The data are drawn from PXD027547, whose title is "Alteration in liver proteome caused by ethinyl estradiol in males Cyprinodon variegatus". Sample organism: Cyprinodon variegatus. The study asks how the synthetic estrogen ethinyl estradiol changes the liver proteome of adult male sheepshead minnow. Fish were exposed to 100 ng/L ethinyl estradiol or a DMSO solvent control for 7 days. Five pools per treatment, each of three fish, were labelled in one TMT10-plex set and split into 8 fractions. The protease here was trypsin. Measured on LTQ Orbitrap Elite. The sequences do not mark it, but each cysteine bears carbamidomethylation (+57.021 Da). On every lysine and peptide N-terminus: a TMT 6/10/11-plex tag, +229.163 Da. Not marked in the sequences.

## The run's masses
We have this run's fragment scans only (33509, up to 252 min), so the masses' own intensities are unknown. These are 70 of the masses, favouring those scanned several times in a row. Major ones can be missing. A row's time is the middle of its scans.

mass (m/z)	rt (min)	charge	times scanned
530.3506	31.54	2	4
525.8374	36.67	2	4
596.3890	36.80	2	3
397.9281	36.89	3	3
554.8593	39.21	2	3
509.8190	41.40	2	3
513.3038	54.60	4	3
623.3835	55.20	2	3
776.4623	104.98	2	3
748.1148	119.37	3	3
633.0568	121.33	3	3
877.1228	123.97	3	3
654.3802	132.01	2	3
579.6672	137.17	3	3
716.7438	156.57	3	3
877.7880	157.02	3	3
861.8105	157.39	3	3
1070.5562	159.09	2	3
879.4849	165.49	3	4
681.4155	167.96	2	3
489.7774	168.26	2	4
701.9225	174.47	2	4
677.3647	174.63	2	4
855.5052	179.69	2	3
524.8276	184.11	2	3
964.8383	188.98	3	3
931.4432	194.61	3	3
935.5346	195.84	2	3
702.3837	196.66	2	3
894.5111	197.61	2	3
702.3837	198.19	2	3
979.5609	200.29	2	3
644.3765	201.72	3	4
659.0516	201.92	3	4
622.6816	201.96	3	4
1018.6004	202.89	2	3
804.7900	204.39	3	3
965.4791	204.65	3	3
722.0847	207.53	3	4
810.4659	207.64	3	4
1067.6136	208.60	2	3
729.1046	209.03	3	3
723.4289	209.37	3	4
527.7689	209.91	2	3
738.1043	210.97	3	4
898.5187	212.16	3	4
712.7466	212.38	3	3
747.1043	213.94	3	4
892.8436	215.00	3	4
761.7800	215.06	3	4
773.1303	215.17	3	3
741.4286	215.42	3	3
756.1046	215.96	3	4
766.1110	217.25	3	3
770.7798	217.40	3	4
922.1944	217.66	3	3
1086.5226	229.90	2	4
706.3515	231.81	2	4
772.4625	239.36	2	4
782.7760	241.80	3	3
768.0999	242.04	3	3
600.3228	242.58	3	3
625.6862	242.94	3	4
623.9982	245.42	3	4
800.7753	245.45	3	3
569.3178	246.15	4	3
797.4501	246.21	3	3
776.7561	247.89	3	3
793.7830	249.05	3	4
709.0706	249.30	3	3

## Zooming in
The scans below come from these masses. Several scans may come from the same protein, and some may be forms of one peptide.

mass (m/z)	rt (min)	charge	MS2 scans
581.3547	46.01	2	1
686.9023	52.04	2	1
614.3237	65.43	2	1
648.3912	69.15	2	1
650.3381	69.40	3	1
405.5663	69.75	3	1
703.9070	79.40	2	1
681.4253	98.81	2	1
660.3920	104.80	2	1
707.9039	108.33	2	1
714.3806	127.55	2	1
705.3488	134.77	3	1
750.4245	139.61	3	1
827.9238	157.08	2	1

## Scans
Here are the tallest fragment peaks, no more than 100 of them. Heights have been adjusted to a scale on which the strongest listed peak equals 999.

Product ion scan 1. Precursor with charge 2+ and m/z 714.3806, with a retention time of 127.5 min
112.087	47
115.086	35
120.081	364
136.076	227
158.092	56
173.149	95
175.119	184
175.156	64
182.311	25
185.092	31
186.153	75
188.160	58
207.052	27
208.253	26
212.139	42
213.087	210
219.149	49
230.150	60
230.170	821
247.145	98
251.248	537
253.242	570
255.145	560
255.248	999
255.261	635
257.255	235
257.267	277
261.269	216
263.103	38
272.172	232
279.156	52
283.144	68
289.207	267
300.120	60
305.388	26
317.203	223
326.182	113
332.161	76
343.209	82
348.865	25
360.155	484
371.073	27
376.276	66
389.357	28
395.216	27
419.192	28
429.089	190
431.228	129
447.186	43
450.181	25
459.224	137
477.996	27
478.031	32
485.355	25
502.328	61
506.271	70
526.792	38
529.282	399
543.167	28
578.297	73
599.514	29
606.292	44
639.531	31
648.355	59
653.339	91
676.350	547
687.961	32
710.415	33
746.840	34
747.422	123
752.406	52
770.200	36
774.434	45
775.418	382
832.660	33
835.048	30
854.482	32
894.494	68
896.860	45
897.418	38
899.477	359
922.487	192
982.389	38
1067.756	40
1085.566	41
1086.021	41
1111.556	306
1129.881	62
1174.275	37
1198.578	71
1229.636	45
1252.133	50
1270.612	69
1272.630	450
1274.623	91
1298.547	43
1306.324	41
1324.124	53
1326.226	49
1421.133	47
Rank 1: SPDFVFYAPR, probability 99%
Identified fragments:
  230.170 intact tag
  255.145 y2-17
  676.350 b4
  360.155 int(PDF)
  529.282 b3
  775.418 b5
  120.081 imm. F
  899.477 y7
  1111.556 y9
  289.207 a1
  272.172 y2
  136.076 imm. Y
  317.203 b1
  922.487 b6
  175.119 y1
  459.224 int(PDFV)
  747.422 a5
  326.182 y3-17
  653.339 y5
  343.209 y3
  332.161 int(YAP)
  506.271 y4
  894.494 a6
  648.355 a4
  158.092 y1-17
  752.406 y6
  112.087 imm. R-17
  606.292 int(PDFVF)

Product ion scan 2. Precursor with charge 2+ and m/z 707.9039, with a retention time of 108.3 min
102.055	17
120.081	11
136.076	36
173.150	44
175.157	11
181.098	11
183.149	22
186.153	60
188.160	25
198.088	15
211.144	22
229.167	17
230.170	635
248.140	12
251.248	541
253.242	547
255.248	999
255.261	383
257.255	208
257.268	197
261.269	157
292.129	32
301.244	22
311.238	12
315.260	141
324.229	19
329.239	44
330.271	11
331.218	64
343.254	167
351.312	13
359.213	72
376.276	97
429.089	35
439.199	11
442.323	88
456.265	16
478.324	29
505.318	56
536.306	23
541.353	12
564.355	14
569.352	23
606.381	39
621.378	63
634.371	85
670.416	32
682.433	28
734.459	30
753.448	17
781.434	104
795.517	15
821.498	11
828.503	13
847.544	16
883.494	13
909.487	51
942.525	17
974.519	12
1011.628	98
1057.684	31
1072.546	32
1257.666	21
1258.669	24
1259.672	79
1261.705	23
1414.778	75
Rank 1: LYQFEEK, probability 90%
Identified fragments:
  230.170 intact tag
  343.254 b1
  315.260 a1
  781.434 b4
  376.276 y1
  634.371 b3
  505.318 y2
  909.487 y5
  606.381 a3
  136.076 imm. Y
  1072.546 y6
  478.324 a2
  753.448 a4
  102.055 imm. E
  120.081 imm. F
Another precursor seems to contribute: EPLLIGSTK/2 at m/z 708.45, with b2 456.265, y3 564.355, b3 569.352, y4 621.378, b4 682.433, y5 734.459, b5 795.517, y6 847.544, y8 1057.684

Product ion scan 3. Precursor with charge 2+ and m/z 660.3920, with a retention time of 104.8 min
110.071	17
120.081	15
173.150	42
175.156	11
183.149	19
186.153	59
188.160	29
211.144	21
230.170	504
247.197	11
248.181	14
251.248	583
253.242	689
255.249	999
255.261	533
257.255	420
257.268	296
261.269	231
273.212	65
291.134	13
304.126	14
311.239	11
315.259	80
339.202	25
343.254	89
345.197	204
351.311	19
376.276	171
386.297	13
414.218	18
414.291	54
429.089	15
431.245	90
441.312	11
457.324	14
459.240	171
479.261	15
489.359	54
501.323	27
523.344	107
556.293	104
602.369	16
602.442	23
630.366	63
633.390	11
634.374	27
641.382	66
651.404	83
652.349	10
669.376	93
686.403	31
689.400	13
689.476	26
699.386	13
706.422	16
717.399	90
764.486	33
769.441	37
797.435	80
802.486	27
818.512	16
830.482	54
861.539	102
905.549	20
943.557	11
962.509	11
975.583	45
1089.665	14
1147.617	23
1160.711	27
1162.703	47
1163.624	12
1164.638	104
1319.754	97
Rank 1: DNPLQFK, probability 99%
Identified fragments:
  230.170 intact tag
  345.197 b1
  459.240 b2
  376.276 y1
  523.344 y2
  556.293 b3
  861.539 y5
  669.376 b4
  431.245 a2
  651.404 y3
  797.435 b5
  641.382 a4
  975.583 y6
  769.441 a5
  764.486 y4
  634.374 y3-17
  120.081 imm. F
  633.390 y3-18
  652.349 b4-17

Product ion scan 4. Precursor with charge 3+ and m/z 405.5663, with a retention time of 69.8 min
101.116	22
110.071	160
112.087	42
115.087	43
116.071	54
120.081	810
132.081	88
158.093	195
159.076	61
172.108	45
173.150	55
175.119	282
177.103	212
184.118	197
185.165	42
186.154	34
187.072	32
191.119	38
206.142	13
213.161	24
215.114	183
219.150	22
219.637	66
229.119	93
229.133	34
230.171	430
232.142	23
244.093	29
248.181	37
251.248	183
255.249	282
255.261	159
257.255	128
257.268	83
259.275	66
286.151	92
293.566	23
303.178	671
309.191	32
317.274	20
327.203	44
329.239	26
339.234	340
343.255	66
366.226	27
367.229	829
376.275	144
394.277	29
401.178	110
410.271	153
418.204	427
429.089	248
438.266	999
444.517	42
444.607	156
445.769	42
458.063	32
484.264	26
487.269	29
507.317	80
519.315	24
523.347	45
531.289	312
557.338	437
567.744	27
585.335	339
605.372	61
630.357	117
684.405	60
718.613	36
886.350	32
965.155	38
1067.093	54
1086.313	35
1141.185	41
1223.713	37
Rank 1: HAFVLDAGR, probability 99%
Identified fragments:
  438.266 b2
  367.229 b1
  120.081 imm. F
  303.178 y3
  557.338 a3
  230.171 intact tag
  418.204 y4
  339.234 a1
  585.335 b3
  531.289 y5
  175.119 y1
  184.118 b1^2
  158.093 y1-17
  215.114 y2-17
  110.071 imm. H
  410.271 a2
  630.357 y6
  401.178 y4-17
  229.119 int(LD)
  286.151 y3-17
  219.637 b2^2
  159.076 int(DA-28)
  684.405 b4
  112.087 imm. R-17
  185.165 int(VL-28)
  187.072 int(DA)
  244.093 int(DAG)
  213.161 int(VL)
  232.142 y2

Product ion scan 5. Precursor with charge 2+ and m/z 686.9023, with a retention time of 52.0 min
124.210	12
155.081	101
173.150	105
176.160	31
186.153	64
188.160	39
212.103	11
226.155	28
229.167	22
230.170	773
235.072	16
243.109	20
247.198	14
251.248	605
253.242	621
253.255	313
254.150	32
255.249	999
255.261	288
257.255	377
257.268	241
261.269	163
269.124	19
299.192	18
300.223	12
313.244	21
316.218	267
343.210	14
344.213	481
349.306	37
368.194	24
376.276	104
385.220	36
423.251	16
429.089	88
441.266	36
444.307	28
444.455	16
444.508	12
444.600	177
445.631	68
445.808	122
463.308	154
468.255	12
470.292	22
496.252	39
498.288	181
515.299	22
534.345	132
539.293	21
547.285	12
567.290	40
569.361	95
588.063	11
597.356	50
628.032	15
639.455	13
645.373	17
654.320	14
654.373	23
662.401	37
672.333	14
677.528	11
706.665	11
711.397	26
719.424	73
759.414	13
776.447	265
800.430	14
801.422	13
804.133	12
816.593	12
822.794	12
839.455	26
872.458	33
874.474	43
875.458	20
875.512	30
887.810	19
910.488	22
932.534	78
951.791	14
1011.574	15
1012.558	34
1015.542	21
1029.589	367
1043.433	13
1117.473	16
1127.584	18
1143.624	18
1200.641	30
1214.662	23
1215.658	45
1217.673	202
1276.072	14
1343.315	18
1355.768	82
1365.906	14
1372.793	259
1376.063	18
Rank 1: NPGVGGQASK, probability 99%
Identified fragments:
  230.170 intact tag
  344.213 b1
  1029.589 y9
  316.218 a1
  776.447 y6
  1372.793 prec
  498.288 b3
  463.308 y2
  534.345 y3
  376.276 y1
  569.361 a4
  932.534 y8
  719.424 y5
  597.356 b4
  496.252 int(PGVGGQ)
  662.401 y4
  441.266 b2
  1012.558 y9-17
  254.150 int(PGV)
  875.512 y7
  839.455 b7
  711.397 b6
  368.194 int(PGVGG)
  654.373 b5
  910.488 b8
  470.292 a3
  515.299 y9^2
  243.109 int(GGQ)
  645.373 y4-17
  423.251 b2-18
  1011.574 y9-18
  759.414 y6-17

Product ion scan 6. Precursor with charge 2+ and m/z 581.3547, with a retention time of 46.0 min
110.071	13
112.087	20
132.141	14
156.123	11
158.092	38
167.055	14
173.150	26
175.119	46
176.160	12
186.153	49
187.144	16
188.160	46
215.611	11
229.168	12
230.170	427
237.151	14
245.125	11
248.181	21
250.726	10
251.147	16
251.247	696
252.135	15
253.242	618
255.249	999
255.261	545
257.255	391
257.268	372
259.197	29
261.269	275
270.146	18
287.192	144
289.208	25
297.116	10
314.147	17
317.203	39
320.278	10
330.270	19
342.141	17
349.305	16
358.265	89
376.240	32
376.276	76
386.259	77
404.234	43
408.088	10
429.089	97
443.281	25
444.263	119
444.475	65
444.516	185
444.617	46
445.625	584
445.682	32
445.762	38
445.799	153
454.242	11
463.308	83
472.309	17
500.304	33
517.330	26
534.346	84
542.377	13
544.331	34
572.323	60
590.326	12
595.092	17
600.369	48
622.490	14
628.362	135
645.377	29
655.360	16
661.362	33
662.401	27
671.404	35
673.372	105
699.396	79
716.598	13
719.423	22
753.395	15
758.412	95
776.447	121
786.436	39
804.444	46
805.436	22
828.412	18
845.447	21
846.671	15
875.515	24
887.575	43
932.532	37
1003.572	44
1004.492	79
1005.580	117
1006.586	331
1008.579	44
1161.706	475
Relative to scan 5, the neutral mass is about 211.10 Da lighter. Shared peaks include scan 5's y1, y2, y3, y4, y5, y6 and y7. Moved by the same mass: that scan's b3 to 287.192 (b1 here), b4 to 386.259 (b2 here), b5 to 443.281 (b3 here), b6 to 500.304 (b4 here), b7 to 628.362 (b5 here).
Rank 1: GVGGQASK, probability 90%
Identified fragments:
  1161.706 prec
  230.170 intact tag
  287.192 b1
  628.362 b5
  776.447 y6
  358.265 a2
  534.346 y3
  463.308 y2
  699.396 b6
  386.259 b2
  376.276 y1
  600.369 a5
  786.436 b7
  671.404 a6
  500.304 b4
  645.377 y4-17
  259.197 a1
  662.401 y4
  443.281 b3
  875.515 y7
  719.423 y5
  472.309 a4

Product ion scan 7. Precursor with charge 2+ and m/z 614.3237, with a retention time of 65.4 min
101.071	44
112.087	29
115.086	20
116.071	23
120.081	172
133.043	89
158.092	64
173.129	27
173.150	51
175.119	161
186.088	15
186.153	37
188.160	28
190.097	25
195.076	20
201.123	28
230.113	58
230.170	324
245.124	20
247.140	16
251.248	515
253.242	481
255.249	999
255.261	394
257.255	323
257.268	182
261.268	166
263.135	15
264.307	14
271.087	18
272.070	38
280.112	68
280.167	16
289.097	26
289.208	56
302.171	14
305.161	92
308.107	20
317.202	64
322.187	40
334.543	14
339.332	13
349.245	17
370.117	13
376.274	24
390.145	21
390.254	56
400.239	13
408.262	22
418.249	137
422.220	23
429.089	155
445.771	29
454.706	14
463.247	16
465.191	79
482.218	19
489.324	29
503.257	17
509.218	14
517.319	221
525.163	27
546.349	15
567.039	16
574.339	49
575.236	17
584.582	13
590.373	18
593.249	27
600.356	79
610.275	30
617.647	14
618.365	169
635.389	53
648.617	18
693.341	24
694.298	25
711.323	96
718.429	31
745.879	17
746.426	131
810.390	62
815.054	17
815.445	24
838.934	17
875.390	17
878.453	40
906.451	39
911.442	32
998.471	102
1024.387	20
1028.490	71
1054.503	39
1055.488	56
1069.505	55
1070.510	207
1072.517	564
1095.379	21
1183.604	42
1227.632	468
Rank 1: STVTQCFR, probability 99%
Identified fragments:
  1227.632 prec
  230.170 intact tag
  517.319 b3
  120.081 imm. F
  618.365 b4
  175.119 y1
  418.249 b2
  746.426 b5
  711.323 y5
  305.161 y2-17
  133.043 imm. C(cam)
  600.356 b4-18
  465.191 y3-17
  317.202 b1
  158.092 y1-17
  810.390 y6
  390.254 a2
  289.208 a1
  101.071 imm. Q
  322.187 y2
  906.451 b6
  911.442 y7
  718.429 a5
  610.275 y4
  489.324 a3
  112.087 imm. R-17
  593.249 y4-17
  694.298 y5-17
  390.145 int(TQC)
  482.218 y3
  590.373 a4
  302.171 int(TVT)
  400.239 b2-18

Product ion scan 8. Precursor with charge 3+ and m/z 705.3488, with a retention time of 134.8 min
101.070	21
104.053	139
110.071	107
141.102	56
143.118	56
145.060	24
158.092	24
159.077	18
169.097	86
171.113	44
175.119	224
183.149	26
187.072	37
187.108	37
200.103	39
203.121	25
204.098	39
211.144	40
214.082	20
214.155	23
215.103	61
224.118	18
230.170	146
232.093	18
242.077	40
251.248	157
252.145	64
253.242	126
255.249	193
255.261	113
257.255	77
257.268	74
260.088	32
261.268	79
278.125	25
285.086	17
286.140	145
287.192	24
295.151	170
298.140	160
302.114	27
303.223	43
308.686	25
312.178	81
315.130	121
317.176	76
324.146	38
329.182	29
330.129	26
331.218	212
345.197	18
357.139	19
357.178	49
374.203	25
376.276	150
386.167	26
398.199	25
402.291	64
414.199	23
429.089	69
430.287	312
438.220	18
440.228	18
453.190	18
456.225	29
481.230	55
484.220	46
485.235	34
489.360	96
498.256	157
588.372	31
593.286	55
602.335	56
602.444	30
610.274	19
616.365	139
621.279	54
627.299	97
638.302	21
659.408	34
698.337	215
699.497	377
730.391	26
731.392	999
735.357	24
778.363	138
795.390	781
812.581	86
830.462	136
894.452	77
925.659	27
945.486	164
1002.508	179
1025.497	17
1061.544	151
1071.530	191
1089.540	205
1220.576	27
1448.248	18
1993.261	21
Rank 1: TVWDVDGSMVPAEWHR, probability 99%
Identified fragments:
  731.392 b4
  795.390 y6
  430.287 b2
  175.119 y1
  698.337 y5
  331.218 b1
  1089.540 b8
  1071.530 b8-18
  1002.508 b7
  295.151 y2-17
  945.486 b6
  298.140 int(PAE)
  498.256 y3
  1061.544 a8
  230.170 intact tag
  616.365 b3
  104.053 imm. M
  778.363 y6-17
  830.462 b5
  110.071 imm. H
  627.299 y4
  169.097 int(PA)
  312.178 y2
  894.452 y7
  402.291 a2
  215.103 int(DV)
  141.102 int(PA-28)
  481.230 y3-17
  621.279 int(PAEWH)
  484.220 int(PAEW)
  303.223 a1
  242.077 int(DGS-18)
  324.146 int(WH)
  187.108 int(DV-28)
  260.088 int(DGS)
  588.372 a3
  302.114 int(WD)
  1220.576 b9
  330.129 int(DVD)
  398.199 y6^2
  158.092 y1-17
  145.060 int(GS)
  610.274 y4-17
  453.190 int(EWH)
  1025.497 y8

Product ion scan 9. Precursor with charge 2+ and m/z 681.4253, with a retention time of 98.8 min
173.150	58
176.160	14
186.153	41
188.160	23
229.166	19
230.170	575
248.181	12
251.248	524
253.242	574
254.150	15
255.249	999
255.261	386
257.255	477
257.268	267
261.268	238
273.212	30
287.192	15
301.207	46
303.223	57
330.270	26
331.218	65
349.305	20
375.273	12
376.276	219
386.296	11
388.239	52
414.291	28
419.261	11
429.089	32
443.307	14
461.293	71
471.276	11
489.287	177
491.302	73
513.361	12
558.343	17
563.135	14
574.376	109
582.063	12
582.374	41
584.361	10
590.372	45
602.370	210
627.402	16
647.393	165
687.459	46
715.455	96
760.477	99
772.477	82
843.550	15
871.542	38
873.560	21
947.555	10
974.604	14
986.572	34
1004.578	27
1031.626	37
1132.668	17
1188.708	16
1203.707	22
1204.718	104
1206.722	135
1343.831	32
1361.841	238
Rank 1: TGTLIGVDK, probability 99%
Identified fragments:
  230.170 intact tag
  1361.841 prec
  376.276 y1
  602.370 b4
  489.287 b3
  647.393 y4
  574.376 a4
  760.477 y5
  715.455 b5
  772.477 b6
  491.302 y2
  461.293 a3
  331.218 b1
  303.223 a1
  388.239 b2
  687.459 a5
  590.372 y3
  871.542 b7
  1031.626 y8
  986.572 b8
  873.560 y6
  843.550 a7
  974.604 y7
  471.276 b3-18
  584.361 b4-18

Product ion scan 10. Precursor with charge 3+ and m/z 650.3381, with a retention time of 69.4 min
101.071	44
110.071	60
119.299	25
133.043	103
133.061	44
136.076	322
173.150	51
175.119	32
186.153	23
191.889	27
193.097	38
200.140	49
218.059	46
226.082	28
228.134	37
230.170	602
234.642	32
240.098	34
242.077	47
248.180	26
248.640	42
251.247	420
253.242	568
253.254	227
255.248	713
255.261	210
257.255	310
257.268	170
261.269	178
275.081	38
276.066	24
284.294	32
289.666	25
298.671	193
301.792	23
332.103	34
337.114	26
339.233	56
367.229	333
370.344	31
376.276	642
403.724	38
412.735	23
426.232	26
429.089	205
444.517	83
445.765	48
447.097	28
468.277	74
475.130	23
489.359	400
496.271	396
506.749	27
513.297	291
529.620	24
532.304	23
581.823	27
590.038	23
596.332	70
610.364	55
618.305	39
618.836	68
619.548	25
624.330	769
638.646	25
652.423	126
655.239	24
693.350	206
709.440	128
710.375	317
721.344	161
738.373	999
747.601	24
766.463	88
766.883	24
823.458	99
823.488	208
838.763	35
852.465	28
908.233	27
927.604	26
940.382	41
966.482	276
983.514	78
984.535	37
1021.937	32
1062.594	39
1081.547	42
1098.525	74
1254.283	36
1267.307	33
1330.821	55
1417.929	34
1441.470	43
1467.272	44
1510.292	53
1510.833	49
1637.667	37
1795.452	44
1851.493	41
Rank 1: HEQNIDCGGGYIK, probability 99%
Identified fragments:
  738.373 b4
  624.330 b3
  376.276 y1
  230.170 intact tag
  489.359 y2
  496.271 b2
  367.229 b1
  136.076 imm. Y
  710.375 a4
  966.482 b6
  823.488 y6
  721.344 b4-17
  709.440 y4
  652.423 y3
  133.043 imm. C(cam)
  766.463 y5
  983.514 y7
  468.277 a2
  596.332 a3
  110.071 imm. H
  339.233 a1
  200.140 int(NI-28)
  218.059 int(CG)
  101.071 imm. Q
  248.640 b2^2
  275.081 int(CGG)
  228.134 int(NI)
  332.103 int(CGGG)
  426.232 b5^2
  276.066 int(DC)

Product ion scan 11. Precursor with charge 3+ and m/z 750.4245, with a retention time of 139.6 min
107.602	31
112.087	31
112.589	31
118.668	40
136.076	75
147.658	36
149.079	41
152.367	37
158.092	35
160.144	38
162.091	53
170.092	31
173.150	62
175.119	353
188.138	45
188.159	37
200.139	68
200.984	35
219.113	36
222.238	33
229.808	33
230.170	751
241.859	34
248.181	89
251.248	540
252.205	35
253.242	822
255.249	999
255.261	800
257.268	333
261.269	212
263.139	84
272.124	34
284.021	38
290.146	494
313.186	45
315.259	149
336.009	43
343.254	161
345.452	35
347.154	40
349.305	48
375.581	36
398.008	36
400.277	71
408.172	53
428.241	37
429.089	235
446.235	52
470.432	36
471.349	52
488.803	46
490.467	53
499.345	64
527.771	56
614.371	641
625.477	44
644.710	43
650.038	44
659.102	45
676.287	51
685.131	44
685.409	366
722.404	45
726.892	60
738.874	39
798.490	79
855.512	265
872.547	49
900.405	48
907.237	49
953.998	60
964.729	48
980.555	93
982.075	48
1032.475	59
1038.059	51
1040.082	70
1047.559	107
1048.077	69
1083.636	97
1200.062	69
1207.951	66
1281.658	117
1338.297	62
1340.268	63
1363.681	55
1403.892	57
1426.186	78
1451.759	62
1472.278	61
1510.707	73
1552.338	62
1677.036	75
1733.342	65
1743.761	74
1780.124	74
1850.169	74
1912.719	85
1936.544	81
Rank 1: LGVDALGLNIYEKDDR, probability 99%
Identified fragments:
  230.170 intact tag
  614.371 b4
  290.146 y2
  685.409 b5
  175.119 y1
  855.512 b7
  343.254 b1
  315.259 a1
  1281.658 y8
  980.555 b14^2
  798.490 b6
  136.076 imm. Y
  400.277 b2
  499.345 b3
  1451.759 y10
  953.998 y15^2
  527.771 y6^2
  471.349 a3
  446.235 y5^2
  1038.059 b15^2
  158.092 y1-17
  272.124 int(GVD)
  112.087 imm. R-17

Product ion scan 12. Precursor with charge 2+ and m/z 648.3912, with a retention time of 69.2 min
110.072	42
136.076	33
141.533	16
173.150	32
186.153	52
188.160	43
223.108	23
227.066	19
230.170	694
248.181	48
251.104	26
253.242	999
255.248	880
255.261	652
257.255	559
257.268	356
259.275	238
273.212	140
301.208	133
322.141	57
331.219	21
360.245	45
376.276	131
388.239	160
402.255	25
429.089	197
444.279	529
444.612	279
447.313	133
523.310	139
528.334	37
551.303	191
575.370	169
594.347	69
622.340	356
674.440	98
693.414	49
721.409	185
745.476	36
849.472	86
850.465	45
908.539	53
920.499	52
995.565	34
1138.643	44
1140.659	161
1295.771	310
Rank 1: ASYAVQAK, probability 99%
Identified fragments:
  230.170 intact tag
  622.340 b4
  1295.771 prec
  551.303 b3
  721.409 b5
  575.370 y3
  388.239 b2
  273.212 a1
  523.310 a3
  301.208 b1
  447.313 y2
  376.276 y1
  674.440 y4
  849.472 b6
  594.347 a4
  322.141 int(SYA)
  908.539 y6
  920.499 b7
  693.414 a5
  360.245 a2
  745.476 y5
  995.565 y7
  136.076 imm. Y

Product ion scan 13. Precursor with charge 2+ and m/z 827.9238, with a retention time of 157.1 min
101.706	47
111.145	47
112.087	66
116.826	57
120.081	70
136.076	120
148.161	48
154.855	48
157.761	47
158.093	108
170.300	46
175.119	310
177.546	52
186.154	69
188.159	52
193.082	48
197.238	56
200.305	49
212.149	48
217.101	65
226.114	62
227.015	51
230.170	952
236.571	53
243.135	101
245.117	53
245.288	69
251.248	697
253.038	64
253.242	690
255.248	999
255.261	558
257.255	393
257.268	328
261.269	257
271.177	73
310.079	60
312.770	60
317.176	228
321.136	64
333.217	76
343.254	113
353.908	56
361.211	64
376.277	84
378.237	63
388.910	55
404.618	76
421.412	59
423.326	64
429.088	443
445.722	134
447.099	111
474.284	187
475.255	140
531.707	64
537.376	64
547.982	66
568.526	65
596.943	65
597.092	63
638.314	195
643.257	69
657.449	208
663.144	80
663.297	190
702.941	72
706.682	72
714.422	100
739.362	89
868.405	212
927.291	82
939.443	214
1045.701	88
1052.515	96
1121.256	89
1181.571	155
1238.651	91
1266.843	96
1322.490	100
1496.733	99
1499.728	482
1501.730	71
Rank 1: MNYTEAIEWLR, probability 90%
Identified fragments:
  230.170 intact tag
  175.119 y1
  939.443 b6
  868.405 b5
  638.314 b3
  474.284 y3
  1181.571 b8
  475.255 b2
  136.076 imm. Y
  158.093 y1-17
  1052.515 b7
  739.362 b4
  333.217 a1
  271.177 y2-17
  112.087 imm. R-17
  361.211 b1

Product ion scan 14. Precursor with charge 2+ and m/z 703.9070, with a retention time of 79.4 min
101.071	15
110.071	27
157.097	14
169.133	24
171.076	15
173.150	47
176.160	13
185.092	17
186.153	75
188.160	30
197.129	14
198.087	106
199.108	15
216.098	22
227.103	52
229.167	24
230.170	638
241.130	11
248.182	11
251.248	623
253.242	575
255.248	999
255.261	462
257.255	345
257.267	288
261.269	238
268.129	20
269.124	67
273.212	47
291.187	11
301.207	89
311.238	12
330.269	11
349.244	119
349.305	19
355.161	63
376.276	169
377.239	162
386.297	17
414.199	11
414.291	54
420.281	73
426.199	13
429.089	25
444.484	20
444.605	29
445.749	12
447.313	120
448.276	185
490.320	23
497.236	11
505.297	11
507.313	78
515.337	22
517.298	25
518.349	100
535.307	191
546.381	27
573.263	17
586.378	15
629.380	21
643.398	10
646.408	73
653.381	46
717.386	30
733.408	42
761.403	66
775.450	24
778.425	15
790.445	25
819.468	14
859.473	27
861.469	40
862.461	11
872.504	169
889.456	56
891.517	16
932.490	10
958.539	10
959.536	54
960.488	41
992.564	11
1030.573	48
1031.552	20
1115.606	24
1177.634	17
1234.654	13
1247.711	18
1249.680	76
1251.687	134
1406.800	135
Rank 1: FASPEQAAK, probability 99%
Identified fragments:
  230.170 intact tag
  535.307 b3
  448.276 b2
  872.504 y6
  376.276 y1
  377.239 b1
  1406.800 prec
  447.313 y2
  349.244 a1
  518.349 y3
  507.313 a3
  646.408 y4
  420.281 a2
  761.403 b5
  355.161 int(PEQ)
  889.456 b6
  959.536 y7
  1030.573 y8
  733.408 a5
  861.469 a6
  517.298 b3-18
  775.450 y5
  629.380 y4-17
  101.071 imm. Q
  426.199 int(PEQA)
  497.236 int(PEQAA)
Another precursor seems to contribute: ALTAGSEVAK/2 at m/z 702.93, with b2 414.291, b3 515.337, y3 546.381, b4 586.378, b5 643.398, b7 859.473, b8 958.539

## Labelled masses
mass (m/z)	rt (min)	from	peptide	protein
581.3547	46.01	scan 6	GVGGQASK	Heterogeneous nuclear ribonucleoprotein L2 (A0A3Q2EFL3)
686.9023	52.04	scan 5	NPGVGGQASK	Heterogeneous nuclear ribonucleoprotein L2 (A0A3Q2EFL3)
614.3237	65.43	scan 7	STVTQCFR	Asparagine--tRNA ligase, cytoplasmic (A0A3Q2CLR7)
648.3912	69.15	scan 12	ASYAVQAK	Ezrin b (A0A3Q2DNY9)
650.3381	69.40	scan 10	HEQNIDCGGGYIK	Calreticulin (A0A3Q2DK11)
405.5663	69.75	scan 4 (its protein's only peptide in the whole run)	HAFVLDAGR	Lipid droplet-associated hydrolase (A0A3Q2EBI5) (rests on one peptide)
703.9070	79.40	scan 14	FASPEQAAK	Heterogeneous nuclear ribonucleoprotein L2 (A0A3Q2EFL3)
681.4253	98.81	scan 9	TGTLIGVDK	NADH dehydrogenase [ubiquinone] 1 alpha subcomplex subunit 12 (A0A3Q2D3J7)
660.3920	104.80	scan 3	DNPLQFK	Ezrin b (A0A3Q2DNY9)
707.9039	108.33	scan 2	LYQFEEK	Ezrin b (A0A3Q2DNY9)
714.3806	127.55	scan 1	SPDFVFYAPR	Ezrin b (A0A3Q2DNY9)
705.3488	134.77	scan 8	TVWDVDGSMVPAEWHR	NADH dehydrogenase [ubiquinone] 1 alpha subcomplex subunit 12 (A0A3Q2D3J7)
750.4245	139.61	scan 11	LGVDALGLNIYEKDDR	Ezrin b (A0A3Q2DNY9)
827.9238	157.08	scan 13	MNYTEAIEWLR	Asparagine--tRNA ligase, cytoplasmic (A0A3Q2CLR7)

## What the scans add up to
- Scans 1, 2, 3, 11 and 12: 5 peptides of Ezrin b (A0A3Q2DNY9). These scans cover residues 73-79, 126-133, 218-233, 264-273 and 351-357 of its 582 residues.
- Scans 5, 6 and 14: 3 peptides of Heterogeneous nuclear ribonucleoprotein L2 (A0A3Q2EFL3). These scans cover residues 420-428 and 509-518 of its 541 residues.
- Scans 7 and 13: 2 peptides of Asparagine--tRNA ligase, cytoplasmic (A0A3Q2CLR7). These scans cover residues 261-268 and 402-412 of its 559 residues.
- Scans 8 and 9: 2 peptides of NADH dehydrogenase [ubiquinone] 1 alpha subcomplex subunit 12 (A0A3Q2D3J7). These scans cover residues 36-44 and 75-90 of its 147 residues.